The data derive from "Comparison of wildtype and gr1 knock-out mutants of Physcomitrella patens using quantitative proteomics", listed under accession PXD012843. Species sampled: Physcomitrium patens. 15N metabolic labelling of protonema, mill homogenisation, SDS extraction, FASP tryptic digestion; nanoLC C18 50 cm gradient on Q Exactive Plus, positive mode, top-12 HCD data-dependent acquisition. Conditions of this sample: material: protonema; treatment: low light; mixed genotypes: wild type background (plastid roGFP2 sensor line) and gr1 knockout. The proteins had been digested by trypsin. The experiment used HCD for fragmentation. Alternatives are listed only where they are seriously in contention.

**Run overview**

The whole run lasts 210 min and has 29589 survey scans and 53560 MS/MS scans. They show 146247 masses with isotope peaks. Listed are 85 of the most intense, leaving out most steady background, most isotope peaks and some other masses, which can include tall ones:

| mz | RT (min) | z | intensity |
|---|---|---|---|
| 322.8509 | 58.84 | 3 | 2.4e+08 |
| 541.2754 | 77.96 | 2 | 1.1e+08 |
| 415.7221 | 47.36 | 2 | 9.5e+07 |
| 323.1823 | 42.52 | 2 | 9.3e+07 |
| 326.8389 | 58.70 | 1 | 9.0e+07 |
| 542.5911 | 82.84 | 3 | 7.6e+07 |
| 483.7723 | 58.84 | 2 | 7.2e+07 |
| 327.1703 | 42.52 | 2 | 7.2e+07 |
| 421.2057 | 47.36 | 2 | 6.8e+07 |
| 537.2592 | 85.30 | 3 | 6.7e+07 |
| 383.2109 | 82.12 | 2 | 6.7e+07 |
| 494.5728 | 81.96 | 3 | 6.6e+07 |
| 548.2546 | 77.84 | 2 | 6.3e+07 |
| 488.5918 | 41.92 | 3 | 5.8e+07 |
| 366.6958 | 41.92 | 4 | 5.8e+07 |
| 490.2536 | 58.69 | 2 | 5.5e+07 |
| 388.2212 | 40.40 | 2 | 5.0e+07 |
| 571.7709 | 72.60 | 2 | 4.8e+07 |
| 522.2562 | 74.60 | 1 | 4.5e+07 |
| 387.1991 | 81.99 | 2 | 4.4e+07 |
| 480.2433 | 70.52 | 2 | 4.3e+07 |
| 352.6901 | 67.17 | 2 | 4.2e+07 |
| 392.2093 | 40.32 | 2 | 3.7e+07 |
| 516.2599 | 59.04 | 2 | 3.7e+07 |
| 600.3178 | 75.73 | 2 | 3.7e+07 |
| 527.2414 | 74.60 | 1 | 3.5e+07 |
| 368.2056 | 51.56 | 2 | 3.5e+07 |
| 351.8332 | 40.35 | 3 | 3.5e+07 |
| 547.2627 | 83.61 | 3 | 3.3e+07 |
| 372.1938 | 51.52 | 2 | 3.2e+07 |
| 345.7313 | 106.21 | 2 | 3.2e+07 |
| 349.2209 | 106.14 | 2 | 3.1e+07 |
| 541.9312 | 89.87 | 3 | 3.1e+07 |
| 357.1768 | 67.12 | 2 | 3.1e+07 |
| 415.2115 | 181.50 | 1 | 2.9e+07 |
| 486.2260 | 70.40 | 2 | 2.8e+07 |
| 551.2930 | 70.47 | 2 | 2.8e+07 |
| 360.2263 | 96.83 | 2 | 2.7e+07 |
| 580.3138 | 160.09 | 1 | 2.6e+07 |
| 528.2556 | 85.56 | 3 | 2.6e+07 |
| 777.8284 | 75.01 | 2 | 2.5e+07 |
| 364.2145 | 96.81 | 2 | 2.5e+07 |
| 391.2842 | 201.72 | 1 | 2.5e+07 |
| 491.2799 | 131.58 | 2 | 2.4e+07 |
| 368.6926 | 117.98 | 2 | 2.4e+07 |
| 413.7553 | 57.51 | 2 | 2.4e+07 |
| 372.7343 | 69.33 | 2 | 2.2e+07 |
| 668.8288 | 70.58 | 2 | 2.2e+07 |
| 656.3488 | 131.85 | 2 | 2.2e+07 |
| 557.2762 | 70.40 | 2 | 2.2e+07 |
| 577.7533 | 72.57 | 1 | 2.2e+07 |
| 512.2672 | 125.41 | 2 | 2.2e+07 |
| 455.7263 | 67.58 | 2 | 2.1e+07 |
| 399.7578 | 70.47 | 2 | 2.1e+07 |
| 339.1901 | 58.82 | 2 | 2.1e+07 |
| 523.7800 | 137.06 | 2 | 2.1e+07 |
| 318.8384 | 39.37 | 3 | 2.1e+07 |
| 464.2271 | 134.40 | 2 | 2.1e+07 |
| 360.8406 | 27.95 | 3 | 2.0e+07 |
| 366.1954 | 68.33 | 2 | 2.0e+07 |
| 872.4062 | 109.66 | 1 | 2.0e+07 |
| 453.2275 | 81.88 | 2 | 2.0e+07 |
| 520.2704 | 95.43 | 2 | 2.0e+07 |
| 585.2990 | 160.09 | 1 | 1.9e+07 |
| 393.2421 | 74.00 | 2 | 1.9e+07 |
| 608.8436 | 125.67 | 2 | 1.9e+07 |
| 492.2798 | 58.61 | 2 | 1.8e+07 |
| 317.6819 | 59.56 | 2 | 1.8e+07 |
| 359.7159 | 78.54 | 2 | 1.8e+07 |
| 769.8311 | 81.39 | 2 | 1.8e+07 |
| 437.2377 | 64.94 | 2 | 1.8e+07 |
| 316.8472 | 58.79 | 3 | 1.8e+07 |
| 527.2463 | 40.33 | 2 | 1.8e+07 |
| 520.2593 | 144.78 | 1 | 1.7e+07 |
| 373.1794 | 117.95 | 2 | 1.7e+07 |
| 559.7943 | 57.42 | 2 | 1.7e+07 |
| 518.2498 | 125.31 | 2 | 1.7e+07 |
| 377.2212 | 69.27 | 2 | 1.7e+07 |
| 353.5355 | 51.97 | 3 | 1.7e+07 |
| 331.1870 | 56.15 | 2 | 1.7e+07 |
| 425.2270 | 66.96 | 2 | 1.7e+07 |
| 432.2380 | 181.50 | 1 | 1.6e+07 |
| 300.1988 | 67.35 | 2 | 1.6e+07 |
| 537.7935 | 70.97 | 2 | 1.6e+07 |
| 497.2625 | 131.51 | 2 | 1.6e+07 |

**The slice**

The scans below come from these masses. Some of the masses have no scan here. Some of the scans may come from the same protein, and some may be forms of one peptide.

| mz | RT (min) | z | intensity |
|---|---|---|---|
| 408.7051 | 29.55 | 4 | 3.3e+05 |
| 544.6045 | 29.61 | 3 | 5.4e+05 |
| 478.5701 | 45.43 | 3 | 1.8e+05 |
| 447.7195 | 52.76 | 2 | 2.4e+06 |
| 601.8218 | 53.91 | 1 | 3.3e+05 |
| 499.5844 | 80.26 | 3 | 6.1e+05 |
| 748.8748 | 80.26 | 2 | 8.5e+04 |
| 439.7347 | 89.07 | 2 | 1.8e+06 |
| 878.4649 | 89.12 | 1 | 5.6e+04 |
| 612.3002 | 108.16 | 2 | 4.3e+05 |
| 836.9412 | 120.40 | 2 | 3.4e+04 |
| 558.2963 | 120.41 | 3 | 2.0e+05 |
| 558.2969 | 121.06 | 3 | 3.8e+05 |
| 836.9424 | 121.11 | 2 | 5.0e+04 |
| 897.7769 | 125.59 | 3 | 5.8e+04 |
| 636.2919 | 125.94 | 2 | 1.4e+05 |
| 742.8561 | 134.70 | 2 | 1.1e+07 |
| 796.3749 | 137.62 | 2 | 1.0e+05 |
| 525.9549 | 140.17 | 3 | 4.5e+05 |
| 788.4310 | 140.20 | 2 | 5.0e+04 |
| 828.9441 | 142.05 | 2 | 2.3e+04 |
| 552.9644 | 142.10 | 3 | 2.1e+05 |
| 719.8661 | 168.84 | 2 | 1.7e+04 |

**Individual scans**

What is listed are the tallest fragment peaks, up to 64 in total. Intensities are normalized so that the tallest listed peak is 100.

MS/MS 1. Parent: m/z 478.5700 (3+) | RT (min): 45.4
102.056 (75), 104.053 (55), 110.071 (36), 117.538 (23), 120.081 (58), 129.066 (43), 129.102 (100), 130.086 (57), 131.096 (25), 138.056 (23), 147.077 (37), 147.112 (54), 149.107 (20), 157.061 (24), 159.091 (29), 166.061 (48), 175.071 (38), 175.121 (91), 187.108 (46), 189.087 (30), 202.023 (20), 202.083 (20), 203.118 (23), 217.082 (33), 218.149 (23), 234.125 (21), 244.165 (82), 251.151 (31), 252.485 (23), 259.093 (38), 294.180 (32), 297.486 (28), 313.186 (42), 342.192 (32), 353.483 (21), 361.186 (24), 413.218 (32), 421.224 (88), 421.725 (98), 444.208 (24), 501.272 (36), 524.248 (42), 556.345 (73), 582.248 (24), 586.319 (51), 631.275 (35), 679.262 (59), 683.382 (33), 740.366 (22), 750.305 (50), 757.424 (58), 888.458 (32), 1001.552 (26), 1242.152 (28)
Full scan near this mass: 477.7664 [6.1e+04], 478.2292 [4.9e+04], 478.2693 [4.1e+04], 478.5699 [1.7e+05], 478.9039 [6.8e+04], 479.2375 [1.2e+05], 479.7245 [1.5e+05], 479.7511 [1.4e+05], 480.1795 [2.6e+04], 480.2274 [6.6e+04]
Possible sequences:
#1 SSEEIMNSPSKPK (0.99)
Labelled peaks: 147.112 (y1), 244.165 (y2), 556.345 (y5), 757.424 (y7), 888.458 (y8), 1001.552 (y9), 501.272 (y9^2), 175.071 (b2), 129.102 (y1-18), 130.086 (y1-17), 313.186 (y6-18^2), 157.061 (b2-18), 147.077 (a2), 102.056 (Imm-E), 104.053 (Imm-M)

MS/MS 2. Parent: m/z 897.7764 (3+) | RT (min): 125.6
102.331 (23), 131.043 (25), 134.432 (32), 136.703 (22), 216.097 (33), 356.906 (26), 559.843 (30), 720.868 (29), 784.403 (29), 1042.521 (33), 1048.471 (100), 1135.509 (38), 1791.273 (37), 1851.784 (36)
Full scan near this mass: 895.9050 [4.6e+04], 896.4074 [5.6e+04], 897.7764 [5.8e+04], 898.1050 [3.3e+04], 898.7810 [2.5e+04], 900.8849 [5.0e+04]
Possible sequences:
#1 TNLVGHTGYVNTVTVSPDGSLC(+57.02)ASGGK (0.60)
Labelled peaks: 1048.471 (y11), 1135.509 (y12), 216.097 (b2), 1042.521 (b10), 720.868 (b14-17^2)

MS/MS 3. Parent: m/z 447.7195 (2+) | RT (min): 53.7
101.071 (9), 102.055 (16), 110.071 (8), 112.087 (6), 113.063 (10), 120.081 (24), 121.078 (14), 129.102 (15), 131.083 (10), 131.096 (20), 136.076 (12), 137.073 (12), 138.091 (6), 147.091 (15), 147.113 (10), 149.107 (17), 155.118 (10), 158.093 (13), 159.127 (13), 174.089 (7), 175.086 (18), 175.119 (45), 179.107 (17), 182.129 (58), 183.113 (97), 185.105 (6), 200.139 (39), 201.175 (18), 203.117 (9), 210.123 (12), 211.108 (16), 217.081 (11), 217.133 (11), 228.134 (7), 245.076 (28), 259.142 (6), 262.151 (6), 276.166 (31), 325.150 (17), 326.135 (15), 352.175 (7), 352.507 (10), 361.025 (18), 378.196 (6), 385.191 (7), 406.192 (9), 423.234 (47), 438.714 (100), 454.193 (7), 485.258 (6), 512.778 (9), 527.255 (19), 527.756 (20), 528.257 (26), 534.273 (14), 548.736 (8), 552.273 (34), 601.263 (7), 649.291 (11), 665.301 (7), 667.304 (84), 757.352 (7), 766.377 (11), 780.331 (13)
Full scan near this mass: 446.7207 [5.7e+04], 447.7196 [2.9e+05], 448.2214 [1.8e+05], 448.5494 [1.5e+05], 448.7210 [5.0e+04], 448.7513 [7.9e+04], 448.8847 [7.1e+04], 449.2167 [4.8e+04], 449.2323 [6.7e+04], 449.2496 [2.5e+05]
Possible sequences:
#1 QVDEFTR (0.99)
Labelled peaks: 175.119 (y1), 276.166 (y2), 423.234 (y3), 552.273 (y4), 667.304 (y5), 766.377 (y6), 228.134 (b2), 158.093 (y1-17), 259.142 (y2-17), 534.273 (y4-18), 649.291 (y5-18), 210.123 (b2-18), 211.108 (b2-17), 325.150 (b3-18), 326.135 (b3-17), 454.193 (b4-18), 601.263 (b5-18), 101.071 (a1), 200.139 (a2), 438.714 (p-18^2), 217.081 (int DE-28), 245.076 (int DE), 102.055 (Imm-E), 112.087 (Imm-R-17), 120.081 (Imm-F)

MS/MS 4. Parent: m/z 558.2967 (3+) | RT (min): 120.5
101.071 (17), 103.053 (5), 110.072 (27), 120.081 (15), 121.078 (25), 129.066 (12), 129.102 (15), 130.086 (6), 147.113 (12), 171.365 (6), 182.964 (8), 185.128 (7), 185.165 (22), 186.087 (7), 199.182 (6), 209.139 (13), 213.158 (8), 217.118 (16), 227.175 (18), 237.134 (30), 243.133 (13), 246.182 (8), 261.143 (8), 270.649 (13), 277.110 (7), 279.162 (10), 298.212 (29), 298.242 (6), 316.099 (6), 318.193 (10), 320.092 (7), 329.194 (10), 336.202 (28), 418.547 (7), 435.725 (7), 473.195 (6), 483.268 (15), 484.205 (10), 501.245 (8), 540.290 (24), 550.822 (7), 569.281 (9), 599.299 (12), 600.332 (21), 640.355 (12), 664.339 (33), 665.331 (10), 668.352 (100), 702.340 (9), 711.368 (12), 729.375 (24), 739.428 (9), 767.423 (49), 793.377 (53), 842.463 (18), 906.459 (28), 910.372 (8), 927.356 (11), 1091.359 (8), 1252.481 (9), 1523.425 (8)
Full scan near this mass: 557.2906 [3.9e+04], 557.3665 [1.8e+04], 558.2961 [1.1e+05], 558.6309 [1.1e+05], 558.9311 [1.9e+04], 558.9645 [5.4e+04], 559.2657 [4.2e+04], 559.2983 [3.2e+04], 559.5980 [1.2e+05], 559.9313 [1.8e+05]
Possible sequences:
#1 HVVFGQVIEGM(+15.99)DVVK (0.99)
Labelled peaks: 147.113 (y1), 246.182 (y2), 664.339 (y6), 793.377 (y7), 906.459 (y8), 237.134 (b2), 336.202 (b3), 483.268 (b4), 540.290 (b5), 270.649 (b5^2), 668.352 (b6), 767.423 (b7), 129.102 (y1-18), 130.086 (y1-17), 600.332 (y6-64), 729.375 (y7-64), 842.463 (y8-64), 318.193 (b3-18), 209.139 (a2), 640.355 (a6), 739.428 (a7), 185.165 (int VI-28), 186.087 (int GQ), 213.158 (int VI), 243.133 (int IE), 320.092 (int GM(+15.99)D), 101.071 (Imm-Q), 110.072 (Imm-H), 120.081 (Imm-F)

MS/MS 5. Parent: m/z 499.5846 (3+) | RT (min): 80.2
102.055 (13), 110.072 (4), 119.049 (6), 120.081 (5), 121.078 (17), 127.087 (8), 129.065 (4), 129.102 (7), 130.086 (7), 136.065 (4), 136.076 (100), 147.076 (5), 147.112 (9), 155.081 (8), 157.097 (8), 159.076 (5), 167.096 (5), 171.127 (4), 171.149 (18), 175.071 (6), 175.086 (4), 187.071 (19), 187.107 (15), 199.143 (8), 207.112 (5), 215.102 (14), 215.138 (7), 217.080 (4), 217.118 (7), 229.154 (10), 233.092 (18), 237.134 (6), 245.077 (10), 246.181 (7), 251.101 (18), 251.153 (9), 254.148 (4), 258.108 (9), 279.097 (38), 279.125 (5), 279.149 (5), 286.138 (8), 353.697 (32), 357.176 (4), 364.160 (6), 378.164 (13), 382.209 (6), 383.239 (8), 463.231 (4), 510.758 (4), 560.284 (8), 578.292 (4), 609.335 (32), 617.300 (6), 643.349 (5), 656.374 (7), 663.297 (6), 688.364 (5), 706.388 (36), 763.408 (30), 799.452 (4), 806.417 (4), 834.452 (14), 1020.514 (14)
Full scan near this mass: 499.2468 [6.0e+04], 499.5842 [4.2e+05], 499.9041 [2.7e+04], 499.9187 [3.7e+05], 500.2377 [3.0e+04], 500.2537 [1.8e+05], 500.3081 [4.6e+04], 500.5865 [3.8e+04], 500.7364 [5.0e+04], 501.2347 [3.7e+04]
Possible sequences:
#1 YDVVGEAGPPEHVK (0.99)
Labelled peaks: 147.112 (y1), 246.181 (y2), 383.239 (y3), 609.335 (y5), 706.388 (y6), 353.697 (y6^2), 763.408 (y7), 382.209 (y7^2), 834.452 (y8), 1020.514 (y10), 510.758 (y10^2), 279.097 (b2), 378.164 (b3), 663.297 (b6), 129.102 (y1-18), 130.086 (y1-17), 229.154 (y2-17), 251.101 (a2), 127.087 (int GP-28), 129.065 (int AG), 155.081 (int GP), 157.097 (int VG), 159.076 (int GE-28), 171.149 (int VV-28), 187.071 (int GE), 187.107 (int DV-28), 199.143 (int VV), 215.102 (int DV), 237.134 (int HV), 258.108 (int GEA), 286.138 (int VGE), 357.176 (int VGEA), 364.160 (int PEH), 463.231 (int PEHV), 560.284 (int PPEHV), 102.055 (Imm-E), 110.072 (Imm-H), 136.076 (Imm-Y)

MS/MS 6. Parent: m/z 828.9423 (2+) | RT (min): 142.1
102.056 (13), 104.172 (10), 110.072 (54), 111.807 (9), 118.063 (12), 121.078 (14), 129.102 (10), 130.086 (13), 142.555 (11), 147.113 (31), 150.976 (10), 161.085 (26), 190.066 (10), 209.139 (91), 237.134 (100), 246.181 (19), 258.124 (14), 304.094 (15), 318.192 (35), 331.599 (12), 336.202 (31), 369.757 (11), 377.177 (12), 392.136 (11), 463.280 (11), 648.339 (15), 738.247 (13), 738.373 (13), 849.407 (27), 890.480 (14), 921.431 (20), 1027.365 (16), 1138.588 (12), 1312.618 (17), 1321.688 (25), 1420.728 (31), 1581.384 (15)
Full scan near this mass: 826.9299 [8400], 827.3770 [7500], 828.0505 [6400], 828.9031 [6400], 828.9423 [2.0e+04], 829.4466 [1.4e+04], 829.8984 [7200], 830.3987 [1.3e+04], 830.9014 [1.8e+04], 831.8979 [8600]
Compared with scan 4, the neutral mass is about 16.00 Da lighter. Shared peaks include that scan's b2, b3, y1 and y2. Shifted by that mass: scan 4's y6 to 648.339.
Possible sequences:
#1 HVVFGQVIEGMDVVK (0.99)
Labelled peaks: 147.113 (y1), 246.181 (y2), 648.339 (y6), 1321.688 (y12), 1420.728 (y13), 237.134 (b2), 336.202 (b3), 1312.618 (b12), 129.102 (y1-18), 130.086 (y1-17), 318.192 (b3-18), 209.139 (a2), 304.094 (int GMD), 102.056 (Imm-E), 110.072 (Imm-H)

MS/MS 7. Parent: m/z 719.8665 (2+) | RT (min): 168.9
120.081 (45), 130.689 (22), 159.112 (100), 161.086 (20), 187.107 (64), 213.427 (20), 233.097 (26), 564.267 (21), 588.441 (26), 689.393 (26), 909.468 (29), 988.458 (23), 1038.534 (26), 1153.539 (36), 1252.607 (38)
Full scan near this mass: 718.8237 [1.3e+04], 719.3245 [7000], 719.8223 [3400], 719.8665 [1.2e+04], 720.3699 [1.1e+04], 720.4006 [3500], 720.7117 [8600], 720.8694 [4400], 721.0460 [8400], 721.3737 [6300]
Possible sequences:
#1 SVVDELRPEFTF (0.90)
Labelled peaks: 909.468 (y7), 1038.534 (y8), 1153.539 (y9), 1252.607 (y10), 187.107 (b2), 159.112 (a2), 120.081 (Imm-F)

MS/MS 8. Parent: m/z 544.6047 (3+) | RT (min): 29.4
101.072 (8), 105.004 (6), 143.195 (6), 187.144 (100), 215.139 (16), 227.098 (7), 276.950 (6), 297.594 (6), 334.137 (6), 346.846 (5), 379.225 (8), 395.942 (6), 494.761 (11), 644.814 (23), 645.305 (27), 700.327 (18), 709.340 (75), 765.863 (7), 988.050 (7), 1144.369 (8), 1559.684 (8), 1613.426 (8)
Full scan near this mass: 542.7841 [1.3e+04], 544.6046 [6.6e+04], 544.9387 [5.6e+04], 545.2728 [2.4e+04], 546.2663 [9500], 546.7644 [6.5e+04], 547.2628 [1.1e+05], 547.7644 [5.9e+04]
Possible sequences:
#1 TIEGQDTDRTDRPK (0.60)
Labelled peaks: 494.761 (y8^2), 644.814 (y11^2), 709.340 (y12^2), 215.139 (b2), 700.327 (y12-18^2), 187.144 (a2), 101.072 (Imm-Q)

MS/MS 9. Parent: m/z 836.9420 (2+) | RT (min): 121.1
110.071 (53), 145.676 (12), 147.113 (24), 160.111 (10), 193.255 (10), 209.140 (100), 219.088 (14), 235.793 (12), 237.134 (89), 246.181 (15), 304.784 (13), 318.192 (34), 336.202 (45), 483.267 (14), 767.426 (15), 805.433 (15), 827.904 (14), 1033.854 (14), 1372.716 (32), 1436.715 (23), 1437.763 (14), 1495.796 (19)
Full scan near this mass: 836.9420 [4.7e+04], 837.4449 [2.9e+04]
The same neutral mass as scan 4, at another charge. Recurring here: scan 4's b2, b3, b4, b7, y1 and y2.
Possible sequences:
#1 HVVFGQVIEGM(+15.99)DVVK (0.90)
Labelled peaks: 147.113 (y1), 246.181 (y2), 237.134 (b2), 336.202 (b3), 483.267 (b4), 767.426 (b7), 318.192 (b3-18), 209.140 (a2), 110.071 (Imm-H)

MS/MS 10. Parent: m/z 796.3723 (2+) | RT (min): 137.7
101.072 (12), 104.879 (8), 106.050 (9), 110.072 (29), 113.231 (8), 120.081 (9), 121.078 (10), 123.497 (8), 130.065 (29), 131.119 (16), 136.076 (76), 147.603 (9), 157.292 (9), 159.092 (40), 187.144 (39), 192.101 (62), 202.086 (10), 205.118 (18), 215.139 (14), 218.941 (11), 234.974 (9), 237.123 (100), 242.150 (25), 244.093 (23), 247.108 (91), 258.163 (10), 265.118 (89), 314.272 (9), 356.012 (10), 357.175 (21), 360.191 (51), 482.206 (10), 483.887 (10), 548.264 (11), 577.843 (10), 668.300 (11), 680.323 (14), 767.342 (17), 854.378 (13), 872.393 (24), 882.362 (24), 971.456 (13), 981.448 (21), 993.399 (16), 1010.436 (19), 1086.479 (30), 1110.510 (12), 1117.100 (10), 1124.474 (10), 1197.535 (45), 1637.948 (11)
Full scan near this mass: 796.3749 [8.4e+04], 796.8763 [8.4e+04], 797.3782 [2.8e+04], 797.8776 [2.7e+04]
Possible sequences:
#1 YTIQDVDAHTGWVS (0.90)
Labelled peaks: 106.050 (y1), 205.118 (y2), 872.393 (y8), 971.456 (y9), 1086.479 (y10), 265.118 (b2), 854.378 (y8-18), 247.108 (b2-18), 360.191 (b3-18), 237.123 (a2), 187.144 (int TI-28), 215.139 (int TI), 242.150 (int IQ), 244.093 (int QD), 357.175 (int IQD), 101.072 (Imm-Q), 110.072 (Imm-H), 136.076 (Imm-Y), 159.092 (Imm-W)

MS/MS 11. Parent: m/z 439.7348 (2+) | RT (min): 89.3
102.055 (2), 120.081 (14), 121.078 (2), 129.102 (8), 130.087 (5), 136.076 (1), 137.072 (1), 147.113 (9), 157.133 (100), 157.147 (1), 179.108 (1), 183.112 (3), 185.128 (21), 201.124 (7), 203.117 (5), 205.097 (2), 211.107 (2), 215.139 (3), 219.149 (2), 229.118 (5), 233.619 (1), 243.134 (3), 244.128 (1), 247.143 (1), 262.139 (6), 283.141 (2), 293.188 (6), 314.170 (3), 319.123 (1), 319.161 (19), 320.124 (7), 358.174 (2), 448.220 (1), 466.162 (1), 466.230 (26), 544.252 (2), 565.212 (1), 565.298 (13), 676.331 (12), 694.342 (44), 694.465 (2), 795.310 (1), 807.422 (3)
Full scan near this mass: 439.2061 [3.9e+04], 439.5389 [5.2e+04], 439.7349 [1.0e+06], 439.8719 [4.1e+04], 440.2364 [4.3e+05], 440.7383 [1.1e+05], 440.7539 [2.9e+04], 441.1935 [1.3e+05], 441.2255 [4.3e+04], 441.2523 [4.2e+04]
Possible sequences:
#1 AIEVFGDK (0.99)
Labelled peaks: 147.113 (y1), 262.139 (y2), 319.161 (y3), 466.230 (y4), 233.619 (y4^2), 565.298 (y5), 694.342 (y6), 807.422 (y7), 185.128 (b2), 314.170 (b3), 129.102 (y1-18), 130.087 (y1-17), 244.128 (y2-18), 448.220 (y4-18), 676.331 (y6-18), 157.133 (a2), 201.124 (int EV-28), 205.097 (int FG), 211.107 (int EV-18), 215.139 (int IE-28), 219.149 (int VF-28), 229.118 (int EV), 243.134 (int IE), 247.143 (int VF), 320.124 (int FGD), 102.055 (Imm-E), 120.081 (Imm-F)

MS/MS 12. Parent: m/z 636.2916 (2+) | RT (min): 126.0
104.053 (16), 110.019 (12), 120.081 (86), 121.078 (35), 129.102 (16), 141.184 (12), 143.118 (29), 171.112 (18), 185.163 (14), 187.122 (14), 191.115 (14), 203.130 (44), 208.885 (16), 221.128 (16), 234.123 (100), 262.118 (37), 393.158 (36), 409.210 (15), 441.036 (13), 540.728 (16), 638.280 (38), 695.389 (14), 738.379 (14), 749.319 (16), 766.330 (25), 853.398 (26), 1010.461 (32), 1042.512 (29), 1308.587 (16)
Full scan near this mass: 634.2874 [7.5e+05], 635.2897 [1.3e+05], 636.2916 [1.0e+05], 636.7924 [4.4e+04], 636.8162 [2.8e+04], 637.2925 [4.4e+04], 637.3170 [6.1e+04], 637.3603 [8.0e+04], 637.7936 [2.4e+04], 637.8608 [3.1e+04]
Possible sequences:
#1 NFMIQGGDFDK (0.99)
Labelled peaks: 409.210 (y3), 638.280 (y6), 766.330 (y7), 1010.461 (y9), 262.118 (b2), 393.158 (b3), 129.102 (y1-18), 749.319 (y7-17), 234.123 (a2), 104.053 (Imm-M), 120.081 (Imm-F)

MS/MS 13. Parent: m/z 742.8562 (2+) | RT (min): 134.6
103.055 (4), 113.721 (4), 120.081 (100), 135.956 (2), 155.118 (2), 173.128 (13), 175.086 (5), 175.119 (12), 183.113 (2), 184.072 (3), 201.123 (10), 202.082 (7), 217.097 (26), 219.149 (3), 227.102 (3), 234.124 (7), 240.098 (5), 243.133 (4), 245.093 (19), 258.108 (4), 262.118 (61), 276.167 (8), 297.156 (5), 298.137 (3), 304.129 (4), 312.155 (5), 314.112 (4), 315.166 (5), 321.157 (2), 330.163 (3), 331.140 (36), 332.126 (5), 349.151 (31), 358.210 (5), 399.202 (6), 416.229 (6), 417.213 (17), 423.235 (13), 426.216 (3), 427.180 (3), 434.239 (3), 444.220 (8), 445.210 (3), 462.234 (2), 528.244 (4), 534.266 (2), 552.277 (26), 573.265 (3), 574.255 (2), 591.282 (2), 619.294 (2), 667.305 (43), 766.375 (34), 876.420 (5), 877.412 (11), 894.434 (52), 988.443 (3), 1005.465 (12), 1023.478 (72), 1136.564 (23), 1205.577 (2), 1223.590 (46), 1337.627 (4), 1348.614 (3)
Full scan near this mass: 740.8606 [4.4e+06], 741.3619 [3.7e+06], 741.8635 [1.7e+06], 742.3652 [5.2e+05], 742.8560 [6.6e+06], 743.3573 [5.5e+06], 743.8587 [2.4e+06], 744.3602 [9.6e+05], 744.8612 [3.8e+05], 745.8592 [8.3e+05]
Compared with scan 3, this peptide measures about 590.27 Da heavier. The peaks in common include scan 3's y1, y2, y3, y4, y5 and y6.
Possible sequences:
#1 FNSLEQVDEFTR (0.99)
Labelled peaks: 175.119 (y1), 276.167 (y2), 423.235 (y3), 552.277 (y4), 667.305 (y5), 766.375 (y6), 894.434 (y7), 1023.478 (y8), 1136.564 (y9), 1223.590 (y10), 1337.627 (y11), 262.118 (b2), 349.151 (b3), 462.234 (b4), 591.282 (b5), 534.266 (y4-18), 876.420 (y7-18), 877.412 (y7-17), 1005.465 (y8-18), 1205.577 (y10-18), 245.093 (b2-17), 331.140 (b3-18), 332.126 (b3-17), 444.220 (b4-18), 445.210 (b4-17), 573.265 (b5-18), 574.255 (b5-17), 234.124 (a2), 321.157 (a3), 434.239 (a4), 173.128 (int SL-28), 183.113 (int SL-18), 184.072 (int NS-18), 201.123 (int SL), 202.082 (int NS), 240.098 (int EQ-18), 243.133 (int LE), 258.108 (int EQ), 297.156 (int NSL-18), 312.155 (int SLE-18), 315.166 (int NSL), 330.163 (int SLE), 120.081 (Imm-F)

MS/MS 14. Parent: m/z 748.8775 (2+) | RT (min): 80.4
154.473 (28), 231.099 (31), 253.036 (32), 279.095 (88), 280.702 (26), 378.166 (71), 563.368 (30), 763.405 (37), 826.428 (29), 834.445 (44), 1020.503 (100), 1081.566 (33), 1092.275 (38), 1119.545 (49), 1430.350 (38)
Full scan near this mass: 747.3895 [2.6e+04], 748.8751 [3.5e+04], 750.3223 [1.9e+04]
The same neutral mass as scan 5, in a different charge state and at about the same time. The peaks in common include scan 5's b2, b3, y7, y8 and y10.
Possible sequences:
#1 YDVVGEAGPPEHVK (0.90)
Labelled peaks: 763.405 (y7), 834.445 (y8), 1020.503 (y10), 279.095 (b2), 378.166 (b3)

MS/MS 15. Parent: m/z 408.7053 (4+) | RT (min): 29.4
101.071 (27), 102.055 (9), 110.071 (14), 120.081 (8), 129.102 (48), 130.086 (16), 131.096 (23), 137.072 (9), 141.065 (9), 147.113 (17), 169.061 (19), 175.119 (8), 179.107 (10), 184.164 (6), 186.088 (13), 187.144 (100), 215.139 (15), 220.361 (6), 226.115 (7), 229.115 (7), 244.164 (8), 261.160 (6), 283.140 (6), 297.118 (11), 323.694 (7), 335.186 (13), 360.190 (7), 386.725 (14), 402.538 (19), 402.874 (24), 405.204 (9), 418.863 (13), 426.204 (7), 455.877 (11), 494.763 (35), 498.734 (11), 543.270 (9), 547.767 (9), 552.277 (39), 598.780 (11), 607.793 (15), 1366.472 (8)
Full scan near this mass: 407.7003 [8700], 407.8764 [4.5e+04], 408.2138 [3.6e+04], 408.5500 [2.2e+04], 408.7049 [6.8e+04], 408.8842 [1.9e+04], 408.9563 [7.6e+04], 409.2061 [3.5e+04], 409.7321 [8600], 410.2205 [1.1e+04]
Possible sequences:
#1 TIEGQDTDRTDRPK (0.90)
Labelled peaks: 147.113 (y1), 244.164 (y2), 386.725 (y6^2), 494.763 (y8^2), 552.277 (y9^2), 215.139 (b2), 129.102 (y1-18), 130.086 (y1-17), 543.270 (y9-18^2), 607.793 (y10-17^2), 187.144 (a2), 186.088 (int GQ), 101.071 (Imm-Q), 102.055 (Imm-E)

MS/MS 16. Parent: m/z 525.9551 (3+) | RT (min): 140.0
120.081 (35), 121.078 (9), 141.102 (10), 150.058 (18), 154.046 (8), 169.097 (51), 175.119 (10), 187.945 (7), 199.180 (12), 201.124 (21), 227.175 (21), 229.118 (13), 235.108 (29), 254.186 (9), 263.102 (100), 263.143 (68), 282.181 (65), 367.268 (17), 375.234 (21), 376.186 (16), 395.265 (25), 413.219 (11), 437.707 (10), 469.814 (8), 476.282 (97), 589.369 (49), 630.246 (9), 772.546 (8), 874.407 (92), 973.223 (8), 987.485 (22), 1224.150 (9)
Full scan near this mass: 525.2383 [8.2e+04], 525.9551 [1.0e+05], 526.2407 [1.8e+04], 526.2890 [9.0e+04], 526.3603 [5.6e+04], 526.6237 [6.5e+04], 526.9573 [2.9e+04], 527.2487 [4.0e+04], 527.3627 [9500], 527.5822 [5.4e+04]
Possible sequences:
#1 TGERPFADIITSIR (0.90)
Labelled peaks: 175.119 (y1), 375.234 (y3), 476.282 (y4), 589.369 (y5), 874.407 (b8), 437.707 (b8^2), 987.485 (b9), 120.081 (Imm-F)

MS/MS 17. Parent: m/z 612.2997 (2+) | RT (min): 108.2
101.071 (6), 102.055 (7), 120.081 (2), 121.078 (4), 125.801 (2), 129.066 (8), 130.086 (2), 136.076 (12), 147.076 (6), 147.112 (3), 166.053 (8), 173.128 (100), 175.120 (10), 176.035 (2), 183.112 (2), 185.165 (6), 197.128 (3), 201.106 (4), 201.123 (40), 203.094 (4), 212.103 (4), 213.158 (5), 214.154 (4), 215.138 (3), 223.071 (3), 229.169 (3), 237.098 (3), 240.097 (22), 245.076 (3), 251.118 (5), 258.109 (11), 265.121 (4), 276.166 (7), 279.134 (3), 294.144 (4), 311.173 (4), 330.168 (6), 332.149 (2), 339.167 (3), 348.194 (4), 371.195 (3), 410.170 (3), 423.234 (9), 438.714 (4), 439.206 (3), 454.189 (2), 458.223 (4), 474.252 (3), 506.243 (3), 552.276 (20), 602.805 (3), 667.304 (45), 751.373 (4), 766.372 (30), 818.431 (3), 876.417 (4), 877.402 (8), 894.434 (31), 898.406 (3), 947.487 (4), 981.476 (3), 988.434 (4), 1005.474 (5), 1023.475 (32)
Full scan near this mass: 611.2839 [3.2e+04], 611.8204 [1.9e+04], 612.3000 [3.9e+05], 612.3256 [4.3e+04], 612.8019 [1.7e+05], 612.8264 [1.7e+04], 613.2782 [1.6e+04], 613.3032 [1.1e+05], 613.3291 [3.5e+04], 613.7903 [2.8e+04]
Compared with scan 13, the neutral mass is about 261.11 Da lighter. The peaks in common include that scan's y1, y2, y3, y4, y5, y6, y7 and y8. Shifted by that mass: that scan's b4 to 201.123 (b2 here), b5 to 330.168 (b3 here).
Possible sequences:
#1 SLEQVDEFTR (0.99)
Labelled peaks: 175.120 (y1), 276.166 (y2), 423.234 (y3), 552.276 (y4), 667.304 (y5), 766.372 (y6), 894.434 (y7), 1023.475 (y8), 201.123 (b2), 330.168 (b3), 458.223 (b4), 876.417 (y7-18), 877.402 (y7-17), 438.714 (y7-18^2), 439.206 (y7-17^2), 1005.474 (y8-18), 183.112 (b2-18), 173.128 (a2), 240.097 (int EQ-18), 245.076 (int DE), 258.109 (int EQ), 371.195 (int LEQ), 101.071 (Imm-Q), 102.055 (Imm-E), 120.081 (Imm-F)

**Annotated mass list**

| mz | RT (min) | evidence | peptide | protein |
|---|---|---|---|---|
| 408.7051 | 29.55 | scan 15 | TIEGQDTDRTDRPK | Peptidyl-prolyl cis-trans isomerase (A0A2K1IG64) |
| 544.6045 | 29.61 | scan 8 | TIEGQDTDRTDRPK (uncertain) | Peptidyl-prolyl cis-trans isomerase (A0A2K1IG64), if the peptide is right |
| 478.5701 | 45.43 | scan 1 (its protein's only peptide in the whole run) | SSEEIMNSPSKPK | phosphoribosylformylglycinamidine synthase (A0A2K1KEY3) (rests on one peptide) |
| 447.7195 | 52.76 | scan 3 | QVDEFTR | psbE |
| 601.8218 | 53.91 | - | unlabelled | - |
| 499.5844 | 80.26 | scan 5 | YDVVGEAGPPEHVK | Bet v I/Major latex protein domain-containing protein (A0A7I4E8Q7) |
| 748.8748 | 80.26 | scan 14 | YDVVGEAGPPEHVK | Bet v I/Major latex protein domain-containing protein (A0A7I4E8Q7) |
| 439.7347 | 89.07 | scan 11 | AIEVFGDK | Uncharacterized protein (A0A2K1L8U0) |
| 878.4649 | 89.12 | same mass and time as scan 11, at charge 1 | AIEVFGDK | Uncharacterized protein (A0A2K1L8U0) |
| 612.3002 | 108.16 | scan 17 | SLEQVDEFTR | psbE |
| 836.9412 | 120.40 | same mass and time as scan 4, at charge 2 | HVVFGQVIEGM(+15.99)DVVK | Peptidyl-prolyl cis-trans isomerase (A0A2K1IG64) |
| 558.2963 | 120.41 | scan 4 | HVVFGQVIEGM(+15.99)DVVK | Peptidyl-prolyl cis-trans isomerase (A0A2K1IG64) |
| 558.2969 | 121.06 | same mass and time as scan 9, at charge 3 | HVVFGQVIEGM(+15.99)DVVK | Peptidyl-prolyl cis-trans isomerase (A0A2K1IG64) |
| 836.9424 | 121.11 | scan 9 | HVVFGQVIEGM(+15.99)DVVK | Peptidyl-prolyl cis-trans isomerase (A0A2K1IG64) |
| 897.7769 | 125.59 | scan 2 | TNLVGHTGYVNTVTVSPDGSLC(+57.02)ASGGK (uncertain) | Uncharacterized protein (A9RL45), if the peptide is right |
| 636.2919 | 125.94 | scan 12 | NFMIQGGDFDK | Peptidyl-prolyl cis-trans isomerase (A0A2K1IG64) |
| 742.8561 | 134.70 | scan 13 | FNSLEQVDEFTR | psbE |
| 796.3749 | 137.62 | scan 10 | YTIQDVDAHTGWVS | Uncharacterized protein (A9RL45) |
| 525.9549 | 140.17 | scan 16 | TGERPFADIITSIR | psbE |
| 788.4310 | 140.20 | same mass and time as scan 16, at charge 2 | TGERPFADIITSIR | psbE |
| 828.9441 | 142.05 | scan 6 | HVVFGQVIEGMDVVK | Peptidyl-prolyl cis-trans isomerase (A0A2K1IG64) |
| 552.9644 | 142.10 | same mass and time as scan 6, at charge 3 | HVVFGQVIEGMDVVK | Peptidyl-prolyl cis-trans isomerase (A0A2K1IG64) |
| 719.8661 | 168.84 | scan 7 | SVVDELRPEFTF | Uncharacterized protein (A9RL45) |

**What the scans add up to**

- Scans 3, 13, 16 and 17: 4 peptides of Cytochrome b559 subunit alpha (psbE, Q6YXL9). These scans cover residues 5-18 and 70-81 of its 83 residues.
- Scans 4, 6, 9, 12 and 15: 3 peptides of Peptidyl-prolyl cis-trans isomerase (LOC112276657, A0A2K1IG64). These scans cover residues 140-150 and 208-236 of its 247 residues. Scan 8 may belong here too.
- Scans 7 and 10: 2 peptides of Uncharacterized protein (LOC112293687, A9RL45). These scans cover residues 140-153 and 266-277 of its 316 residues. Scan 2 may belong here too.